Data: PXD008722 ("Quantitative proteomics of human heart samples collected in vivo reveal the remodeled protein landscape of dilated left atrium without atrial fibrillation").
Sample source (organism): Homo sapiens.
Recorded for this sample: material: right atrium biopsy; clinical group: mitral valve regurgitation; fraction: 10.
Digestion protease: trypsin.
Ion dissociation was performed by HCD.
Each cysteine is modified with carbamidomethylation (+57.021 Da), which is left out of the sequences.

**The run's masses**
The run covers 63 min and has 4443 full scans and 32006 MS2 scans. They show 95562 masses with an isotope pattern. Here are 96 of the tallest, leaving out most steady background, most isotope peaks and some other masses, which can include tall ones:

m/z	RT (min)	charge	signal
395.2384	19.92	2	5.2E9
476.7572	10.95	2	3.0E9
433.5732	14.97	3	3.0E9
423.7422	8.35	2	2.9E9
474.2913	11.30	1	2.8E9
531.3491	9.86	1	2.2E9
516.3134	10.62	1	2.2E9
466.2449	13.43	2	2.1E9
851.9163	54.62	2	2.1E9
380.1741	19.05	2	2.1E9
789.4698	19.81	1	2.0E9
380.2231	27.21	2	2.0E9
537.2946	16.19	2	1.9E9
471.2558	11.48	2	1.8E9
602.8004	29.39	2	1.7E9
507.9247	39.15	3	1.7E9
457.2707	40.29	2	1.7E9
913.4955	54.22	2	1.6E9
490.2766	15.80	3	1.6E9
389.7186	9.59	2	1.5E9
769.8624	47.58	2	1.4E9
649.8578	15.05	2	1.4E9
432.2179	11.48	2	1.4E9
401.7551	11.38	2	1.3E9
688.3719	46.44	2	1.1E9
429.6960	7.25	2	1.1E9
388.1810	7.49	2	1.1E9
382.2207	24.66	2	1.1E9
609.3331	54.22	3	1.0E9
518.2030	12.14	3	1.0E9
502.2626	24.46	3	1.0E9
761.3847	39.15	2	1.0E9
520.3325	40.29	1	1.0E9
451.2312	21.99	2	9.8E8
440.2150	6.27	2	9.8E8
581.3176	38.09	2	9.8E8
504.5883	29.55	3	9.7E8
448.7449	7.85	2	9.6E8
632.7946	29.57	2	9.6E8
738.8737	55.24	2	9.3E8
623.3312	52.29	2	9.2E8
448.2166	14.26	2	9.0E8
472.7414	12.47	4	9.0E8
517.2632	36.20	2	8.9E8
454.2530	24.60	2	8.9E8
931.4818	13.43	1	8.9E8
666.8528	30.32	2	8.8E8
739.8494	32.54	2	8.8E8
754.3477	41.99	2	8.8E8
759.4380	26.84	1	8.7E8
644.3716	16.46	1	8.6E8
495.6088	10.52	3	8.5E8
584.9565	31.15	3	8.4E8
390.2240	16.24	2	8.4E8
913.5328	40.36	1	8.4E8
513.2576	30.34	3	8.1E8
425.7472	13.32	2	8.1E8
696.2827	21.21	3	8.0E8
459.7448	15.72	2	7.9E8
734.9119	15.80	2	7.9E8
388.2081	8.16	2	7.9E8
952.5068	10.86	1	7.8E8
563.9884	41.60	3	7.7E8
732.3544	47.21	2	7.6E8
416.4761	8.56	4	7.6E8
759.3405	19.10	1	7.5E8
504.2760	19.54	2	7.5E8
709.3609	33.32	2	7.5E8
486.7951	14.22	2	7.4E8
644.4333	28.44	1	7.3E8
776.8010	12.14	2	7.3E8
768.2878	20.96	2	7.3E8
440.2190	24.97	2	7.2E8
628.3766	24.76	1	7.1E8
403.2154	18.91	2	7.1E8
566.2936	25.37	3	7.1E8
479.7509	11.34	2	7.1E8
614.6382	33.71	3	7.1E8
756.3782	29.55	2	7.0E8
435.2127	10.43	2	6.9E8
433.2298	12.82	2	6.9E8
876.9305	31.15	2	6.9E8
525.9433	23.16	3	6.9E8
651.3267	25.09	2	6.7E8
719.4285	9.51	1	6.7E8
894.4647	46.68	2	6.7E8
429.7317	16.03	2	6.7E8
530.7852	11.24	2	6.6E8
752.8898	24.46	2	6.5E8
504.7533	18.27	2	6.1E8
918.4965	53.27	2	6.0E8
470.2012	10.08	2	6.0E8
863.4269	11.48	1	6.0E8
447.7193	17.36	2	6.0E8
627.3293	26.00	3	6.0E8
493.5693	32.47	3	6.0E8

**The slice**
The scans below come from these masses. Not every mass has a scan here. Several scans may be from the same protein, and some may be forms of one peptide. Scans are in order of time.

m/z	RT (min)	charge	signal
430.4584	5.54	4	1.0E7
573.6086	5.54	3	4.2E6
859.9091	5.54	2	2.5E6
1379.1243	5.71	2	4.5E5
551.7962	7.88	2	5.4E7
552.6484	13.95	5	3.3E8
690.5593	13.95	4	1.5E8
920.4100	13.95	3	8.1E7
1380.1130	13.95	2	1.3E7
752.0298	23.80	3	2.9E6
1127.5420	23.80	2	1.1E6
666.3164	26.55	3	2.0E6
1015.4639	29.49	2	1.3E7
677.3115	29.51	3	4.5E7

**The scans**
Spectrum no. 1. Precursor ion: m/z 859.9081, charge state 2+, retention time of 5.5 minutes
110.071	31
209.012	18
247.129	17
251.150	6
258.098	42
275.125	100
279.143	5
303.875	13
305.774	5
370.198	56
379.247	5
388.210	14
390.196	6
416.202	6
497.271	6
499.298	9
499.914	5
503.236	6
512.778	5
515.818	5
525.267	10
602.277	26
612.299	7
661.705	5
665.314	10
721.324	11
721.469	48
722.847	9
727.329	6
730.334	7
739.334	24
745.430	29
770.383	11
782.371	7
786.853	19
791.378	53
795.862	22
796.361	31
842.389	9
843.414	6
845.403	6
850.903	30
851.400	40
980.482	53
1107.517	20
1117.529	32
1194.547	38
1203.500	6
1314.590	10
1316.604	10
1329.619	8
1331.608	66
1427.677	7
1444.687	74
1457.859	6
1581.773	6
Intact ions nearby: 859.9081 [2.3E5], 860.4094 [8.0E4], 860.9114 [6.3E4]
What each peak is: 275.125 [b2]; 1444.687 [y12]; 1331.608 [y11]; 370.198 [b3-H2O]; 980.482 [b8]; 791.378 [y13++]; 851.400 [precursor-NH3++]; 1194.547 [y10]; 1117.529 [b9]; 110.071 [imm(H)]; 850.903 [precursor-H2O++]; 602.277 [y5]; 739.334 [y6]; 1107.517 [y9]; 786.853 [b13++]; 247.129 [a2]; 388.210 [b3]; 721.324 [y6-H2O]; 1314.590 [y11-NH3]; 525.267 [b4]; 665.314 [b11++]; 722.847 [y12++]; 1329.619 [b11]; 612.299 [b5]; 1427.677 [y12-NH3]; 782.371 [y13-H2O++]; 251.150 [int HL]; 390.196 [y3]; 497.271 [a4]
Potential peptides:
1. HHLHSPRDHPDENK (prob. 0.99)

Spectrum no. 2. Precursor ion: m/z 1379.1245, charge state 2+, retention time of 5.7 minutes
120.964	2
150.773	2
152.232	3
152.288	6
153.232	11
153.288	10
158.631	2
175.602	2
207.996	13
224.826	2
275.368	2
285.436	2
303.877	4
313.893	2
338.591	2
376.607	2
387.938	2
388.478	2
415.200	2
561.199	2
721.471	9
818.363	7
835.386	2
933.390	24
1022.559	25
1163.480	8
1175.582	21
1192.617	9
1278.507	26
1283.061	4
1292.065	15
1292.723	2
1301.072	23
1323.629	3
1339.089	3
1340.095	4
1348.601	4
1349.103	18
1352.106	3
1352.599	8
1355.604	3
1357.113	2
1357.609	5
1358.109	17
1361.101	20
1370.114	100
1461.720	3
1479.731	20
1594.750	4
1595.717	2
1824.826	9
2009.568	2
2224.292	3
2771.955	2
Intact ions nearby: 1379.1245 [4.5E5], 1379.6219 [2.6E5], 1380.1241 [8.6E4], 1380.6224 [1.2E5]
What each peak is: 1370.114 [precursor-H2O++]; 1278.507 [b12]; 933.390 [b9]; 1175.582 [y9-NH3]; 1479.731 [y12]; 1292.065 [b23++]; 1192.617 [y9]; 1163.480 [b11]; 818.363 [b8]; 1594.750 [y13]; 1283.061 [b23-H2O++]; 1461.720 [y12-H2O]; 415.200 [y3]
Potential peptides:
1. GHRGHGSEDTEDSAEHRHHLPSH(ox)R (prob. 0.15)
2. GHRGHGSEDTEDSAEHRHHLP(ox)SHR (prob. 0.15)

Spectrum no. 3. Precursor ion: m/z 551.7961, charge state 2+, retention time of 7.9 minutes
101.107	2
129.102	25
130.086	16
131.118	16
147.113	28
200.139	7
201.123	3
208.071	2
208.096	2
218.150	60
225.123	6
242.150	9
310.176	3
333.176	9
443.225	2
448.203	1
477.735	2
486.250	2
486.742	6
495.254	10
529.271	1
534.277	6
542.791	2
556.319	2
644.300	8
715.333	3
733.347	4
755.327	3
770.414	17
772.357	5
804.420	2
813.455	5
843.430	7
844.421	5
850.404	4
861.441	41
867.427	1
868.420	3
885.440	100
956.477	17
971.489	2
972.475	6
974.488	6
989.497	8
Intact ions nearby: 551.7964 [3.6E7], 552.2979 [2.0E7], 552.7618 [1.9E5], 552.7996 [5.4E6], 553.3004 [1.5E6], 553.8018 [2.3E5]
What each peak is: 885.440 [b8]; 218.150 [y2]; 861.441 [y8]; 147.113 [y1]; 129.102 [y1-H2O]; 956.477 [b9]; 770.414 [b7]; 130.086 [y1-NH3]; 495.254 [y9++]; 242.150 [b2]; 333.176 [y3]; 989.497 [y9]; 200.139 [y2-H2O]; 843.430 [y8-H2O]; 972.475 [y9-NH3]; 225.123 [b2-NH3]; 486.742 [y9-NH3++]; 844.421 [y8-NH3]; 868.420 [b8-NH3]; 201.123 [y2-NH3]; 542.791 [precursor-H2O++]; 804.420 [y7]; 443.225 [b8++]; 971.489 [y9-H2O]; 556.319 [b5]; 101.107 [imm(K)]; 486.250 [y9-H2O++]; 448.203 [y4]; 867.427 [b8-H2O]
Potential peptides:
1. LQGTRVDDAK (prob. 0.99)

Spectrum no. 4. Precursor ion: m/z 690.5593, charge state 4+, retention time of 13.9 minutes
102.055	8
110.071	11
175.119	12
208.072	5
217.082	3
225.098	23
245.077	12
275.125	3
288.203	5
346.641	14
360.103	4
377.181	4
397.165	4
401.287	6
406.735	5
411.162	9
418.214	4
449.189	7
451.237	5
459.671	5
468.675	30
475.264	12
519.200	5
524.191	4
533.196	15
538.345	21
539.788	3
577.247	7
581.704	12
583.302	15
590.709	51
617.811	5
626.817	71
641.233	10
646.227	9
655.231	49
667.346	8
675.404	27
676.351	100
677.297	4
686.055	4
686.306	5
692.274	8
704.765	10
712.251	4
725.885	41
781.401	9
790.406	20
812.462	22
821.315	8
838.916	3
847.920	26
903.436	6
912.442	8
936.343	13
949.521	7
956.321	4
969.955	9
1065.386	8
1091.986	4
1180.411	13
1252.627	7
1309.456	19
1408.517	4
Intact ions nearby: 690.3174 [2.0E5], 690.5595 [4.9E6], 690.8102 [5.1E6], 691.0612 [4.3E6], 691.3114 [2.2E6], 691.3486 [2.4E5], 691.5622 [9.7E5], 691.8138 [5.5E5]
What each peak is: 676.351 [y11++]; 626.817 [y10++]; 590.709 [b10++]; 655.231 [b11++]; 725.885 [y12++]; 468.675 [b8++]; 675.404 [y5]; 847.920 [y14++]; 225.098 [b2]; 812.462 [y6]; 538.345 [y4]; 790.406 [y13++]; 1309.456 [b11]; 533.196 [b9++]; 583.302 [y9++]; 346.641 [b6++]; 1180.411 [b10]; 936.343 [b8]; 475.264 [y7++]; 175.119 [y1]; 245.077 [int DE]; 581.704 [b10-H2O++]; 110.071 [imm(H)]; 704.765 [b12++]; 969.955 [y16++]; 781.401 [y13-H2O++]; 411.162 [b7++]; 646.227 [b11-H2O++]; 912.442 [y15++]; 667.346 [y11-H2O++]; 1065.386 [b9]; 102.055 [imm(E)]; 692.274 [b6]; 821.315 [b7]; 449.189 [b4]; 949.521 [y7]; 577.247 [b5]; 1252.627 [y10]; 903.436 [y15-H2O++]; 401.287 [y3]; 459.671 [b8-H2O++]; 406.735 [y6++]; 617.811 [y10-H2O++]; 288.203 [y2]; 451.237 [y11+++]; 686.306 [precursor-NH3++++]; 1408.517 [b12]; 1091.986 [y18++]; 524.191 [b9-H2O++]; 418.214 [y10+++]; 360.103 [int DED]; 686.055 [precursor-H2O++++]; 539.788 [y8++]; 275.125 [int HH]; 217.082 [int SE]; 838.916 [y14-H2O++]
Potential peptides:
1. SHSHQDEDEDEVVSSEHHHHILR (prob. 0.99)

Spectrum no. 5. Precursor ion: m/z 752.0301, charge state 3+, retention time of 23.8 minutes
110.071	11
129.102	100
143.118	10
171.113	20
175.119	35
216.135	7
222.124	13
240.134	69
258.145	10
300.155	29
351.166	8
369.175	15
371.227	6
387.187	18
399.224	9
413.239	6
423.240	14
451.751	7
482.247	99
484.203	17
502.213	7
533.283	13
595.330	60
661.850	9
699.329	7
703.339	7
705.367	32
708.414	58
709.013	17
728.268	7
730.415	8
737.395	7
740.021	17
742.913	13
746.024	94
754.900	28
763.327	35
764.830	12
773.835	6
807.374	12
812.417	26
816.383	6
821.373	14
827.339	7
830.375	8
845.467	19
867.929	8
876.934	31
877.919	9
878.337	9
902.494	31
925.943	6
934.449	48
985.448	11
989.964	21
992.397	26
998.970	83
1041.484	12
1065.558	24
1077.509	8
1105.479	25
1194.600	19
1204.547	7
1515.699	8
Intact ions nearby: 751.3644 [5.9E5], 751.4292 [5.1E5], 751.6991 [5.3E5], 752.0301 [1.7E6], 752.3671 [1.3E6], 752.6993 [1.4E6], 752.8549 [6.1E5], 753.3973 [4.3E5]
What each peak is: 482.247 [y4]; 746.024 [precursor-H2O+++]; 998.970 [y17++]; 240.134 [b2-H2O]; 595.330 [y5]; 708.414 [y6]; 934.449 [y16++]; 175.119 [y1]; 705.367 [y12++]; 876.934 [y15++]; 902.494 [y8]; 754.900 [y13++]; 812.417 [y14++]; 1065.558 [y9]; 989.964 [y17-H2O++]; 845.467 [y7]; 1194.600 [y10]; 387.187 [b3]; 709.013 [y18+++]; 484.203 [b4-H2O]; 369.175 [b3-H2O]; 423.240 [y7++]; 821.373 [b14-H2O++]; 533.283 [y9++]; 764.830 [b13-H2O++]; 110.071 [imm(H)]; 258.145 [b2]; 877.919 [b15-H2O++]; 661.850 [y11++]; 830.375 [b14++]; 867.929 [y15-H2O++]; 827.339 [b7-H2O]; 728.268 [b6-H2O]; 216.135 [int SK]; 502.213 [b4]; 451.751 [y8++]; 925.943 [y16-NH3++]; 773.835 [b13++]
Potential peptides:
1. EKEDEDVSKEYGHLLP(ox)GHR (prob. 0.70)

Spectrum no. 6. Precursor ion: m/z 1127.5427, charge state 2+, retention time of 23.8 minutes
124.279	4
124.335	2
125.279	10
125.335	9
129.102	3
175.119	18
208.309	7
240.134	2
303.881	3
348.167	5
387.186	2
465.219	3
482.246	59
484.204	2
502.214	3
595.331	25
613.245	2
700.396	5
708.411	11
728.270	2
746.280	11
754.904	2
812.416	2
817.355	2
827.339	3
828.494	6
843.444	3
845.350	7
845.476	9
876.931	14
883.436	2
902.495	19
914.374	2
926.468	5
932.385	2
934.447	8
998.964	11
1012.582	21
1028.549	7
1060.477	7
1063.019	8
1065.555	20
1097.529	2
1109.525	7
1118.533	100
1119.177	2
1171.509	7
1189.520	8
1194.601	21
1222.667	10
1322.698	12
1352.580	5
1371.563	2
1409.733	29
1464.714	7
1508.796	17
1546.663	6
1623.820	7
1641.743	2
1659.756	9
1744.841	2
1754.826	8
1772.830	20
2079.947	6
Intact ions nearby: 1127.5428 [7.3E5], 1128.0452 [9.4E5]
What each peak is: 1118.533 [precursor-H2O++]; 482.246 [y4]; 1409.733 [y12]; 595.331 [y5]; 1194.601 [y10]; 1065.555 [y9]; 1772.830 [b15]; 902.495 [y8]; 175.119 [y1]; 1508.796 [y13]; 876.931 [y15++]; 1322.698 [y11]; 746.280 [b6]; 708.411 [y6]; 998.964 [y17++]; 1659.756 [b14]; 845.476 [y7]; 1063.019 [y18++]; 1754.826 [b15-H2O]; 1189.520 [b10]; 934.447 [y16++]; 1623.820 [y14]; 1171.509 [b10-H2O]; 1060.477 [b9]; 845.350 [b7]; 1546.663 [b13]; 2079.947 [b18]; 1352.580 [b11]; 827.339 [b7-H2O]; 465.219 [y4-NH3]; 502.214 [b4]; 1744.841 [a15]; 240.134 [b2-H2O]; 728.270 [b6-H2O]; 932.385 [b8]; 1641.743 [b14-H2O]; 914.374 [b8-H2O]; 754.904 [y13++]; 812.416 [y14++]; 817.355 [a7]; 387.186 [b3]; 484.204 [b4-H2O]; 613.245 [b5-H2O]
Potential peptides:
1. EKEDEDVSKEYGHLLP(ox)GHR (prob. 0.70)

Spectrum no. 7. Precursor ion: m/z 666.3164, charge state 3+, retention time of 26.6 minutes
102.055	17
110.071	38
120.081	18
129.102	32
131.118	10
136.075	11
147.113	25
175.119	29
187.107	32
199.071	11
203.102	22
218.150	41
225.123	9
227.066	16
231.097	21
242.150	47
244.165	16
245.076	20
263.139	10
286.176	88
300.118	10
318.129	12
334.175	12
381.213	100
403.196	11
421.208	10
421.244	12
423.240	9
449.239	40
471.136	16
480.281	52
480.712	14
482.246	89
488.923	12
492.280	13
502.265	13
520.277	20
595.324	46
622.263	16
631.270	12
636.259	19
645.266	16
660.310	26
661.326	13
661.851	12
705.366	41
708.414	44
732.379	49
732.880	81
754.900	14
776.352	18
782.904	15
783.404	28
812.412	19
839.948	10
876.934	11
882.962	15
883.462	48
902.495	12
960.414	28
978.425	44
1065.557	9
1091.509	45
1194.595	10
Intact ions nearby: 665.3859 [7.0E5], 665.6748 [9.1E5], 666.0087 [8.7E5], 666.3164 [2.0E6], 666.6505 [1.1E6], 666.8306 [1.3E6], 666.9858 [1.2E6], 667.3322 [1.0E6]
What each peak is: 482.246 [y4]; 595.324 [y5]; 708.414 [y6]; 705.366 [y12++]; 110.071 [imm(H)]; 175.119 [y1]; 660.310 [precursor-H2O+++]; 245.076 [b2]; 636.259 [b11-H2O++]; 812.412 [y14++]; 102.055 [a1]; 227.066 [b2-H2O]; 645.266 [b11++]; 471.136 [b4-H2O]; 754.900 [y13++]; 661.851 [y11++]; 902.495 [y8]; 403.196 [int KEY-H2O]; 136.075 [imm(Y)]; 876.934 [y15++]; 421.208 [int KEY]; 1194.595 [y10]; 423.240 [y7++]; 1065.557 [y9]
Potential peptides:
1. EDEDVSKEYGHLLP(ox)GHR (prob. 0.70)

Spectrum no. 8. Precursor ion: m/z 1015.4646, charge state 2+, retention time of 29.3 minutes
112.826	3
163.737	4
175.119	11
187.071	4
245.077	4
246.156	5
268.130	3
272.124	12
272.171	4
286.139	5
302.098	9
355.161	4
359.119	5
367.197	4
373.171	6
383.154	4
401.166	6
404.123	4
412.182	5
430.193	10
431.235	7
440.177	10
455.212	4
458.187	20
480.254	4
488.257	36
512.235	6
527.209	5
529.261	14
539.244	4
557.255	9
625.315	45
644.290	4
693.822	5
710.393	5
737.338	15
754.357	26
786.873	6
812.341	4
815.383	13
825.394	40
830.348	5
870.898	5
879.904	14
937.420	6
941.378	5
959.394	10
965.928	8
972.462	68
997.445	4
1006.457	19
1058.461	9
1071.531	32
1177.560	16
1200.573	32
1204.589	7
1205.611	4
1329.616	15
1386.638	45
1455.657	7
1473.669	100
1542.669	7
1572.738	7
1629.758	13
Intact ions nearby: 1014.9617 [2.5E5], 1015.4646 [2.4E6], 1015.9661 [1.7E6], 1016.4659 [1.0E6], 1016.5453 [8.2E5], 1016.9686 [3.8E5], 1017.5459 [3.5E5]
What each peak is: 1473.669 [y14]; 972.462 [y9]; 1386.638 [y13]; 625.315 [y6]; 825.394 [y8]; 488.257 [y5]; 1071.531 [y10]; 1200.573 [y11]; 754.357 [y7]; 458.187 [b5]; 1006.457 [precursor-H2O++]; 737.338 [y14++]; 1329.616 [y12]; 529.261 [a6]; 879.904 [y17++]; 815.383 [y16++]; 1629.758 [y16]; 272.124 [b3]; 175.119 [y1]; 959.394 [b10]; 430.193 [a5]; 440.177 [b5-H2O]; 557.255 [b6]; 1058.461 [b11]; 302.098 [int GDE]; 965.928 [y19++]; 1572.738 [y15]; 1455.657 [y14-H2O]; 431.235 [y4]; 1542.669 [b15]; 373.171 [a4]; 401.166 [b4]; 937.420 [y18++]; 786.873 [y15++]; 693.822 [y13++]; 359.119 [int GDEG]; 286.139 [int EGV]; 246.156 [y2]; 830.348 [b9]; 870.898 [y17-H2O++]; 941.378 [b10-H2O]; 245.077 [int DE]; 539.244 [b6-H2O]; 187.071 [int EG]; 644.290 [b7]; 812.341 [b9-H2O]; 383.154 [b4-H2O]; 268.130 [int EGV-H2O]
Potential peptides:
1. VGDEGVSGEEVFAEHGGQAR (prob. 0.99)

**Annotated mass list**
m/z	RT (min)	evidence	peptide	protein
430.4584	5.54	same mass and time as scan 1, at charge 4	HHLHSPRDHPDENK	HRC
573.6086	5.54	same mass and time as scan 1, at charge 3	HHLHSPRDHPDENK	HRC
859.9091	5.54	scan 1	HHLHSPRDHPDENK	HRC
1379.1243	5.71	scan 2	GHRGHGSEDTEDSAEHRHHLPSH(ox)R (only a guess)	HRC, if the peptide is right
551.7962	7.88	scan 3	LQGTRVDDAK	SUCLA2
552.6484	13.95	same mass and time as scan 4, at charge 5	SHSHQDEDEDEVVSSEHHHHILR	HRC
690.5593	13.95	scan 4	SHSHQDEDEDEVVSSEHHHHILR	HRC
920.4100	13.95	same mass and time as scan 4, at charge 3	SHSHQDEDEDEVVSSEHHHHILR	HRC
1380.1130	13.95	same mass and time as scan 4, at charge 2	SHSHQDEDEDEVVSSEHHHHILR	HRC
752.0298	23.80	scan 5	EKEDEDVSKEYGHLLP(ox)GHR (uncertain)	HRC, if the peptide is right
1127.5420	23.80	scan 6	EKEDEDVSKEYGHLLP(ox)GHR (uncertain)	HRC, if the peptide is right
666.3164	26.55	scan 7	EDEDVSKEYGHLLP(ox)GHR (uncertain)	HRC, if the peptide is right
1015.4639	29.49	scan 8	VGDEGVSGEEVFAEHGGQAR	HRC
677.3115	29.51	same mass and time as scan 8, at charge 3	VGDEGVSGEEVFAEHGGQAR	HRC

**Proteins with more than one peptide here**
- Scans 1, 4 and 8: 3 peptides of Sarcoplasmic reticulum histidine-rich calcium-binding protein (HRC, P23327). These scans cover residues 59-72, 113-132 and 157-179 of its 699 residues. Scans 2, 5, 6 and 7 may belong here too.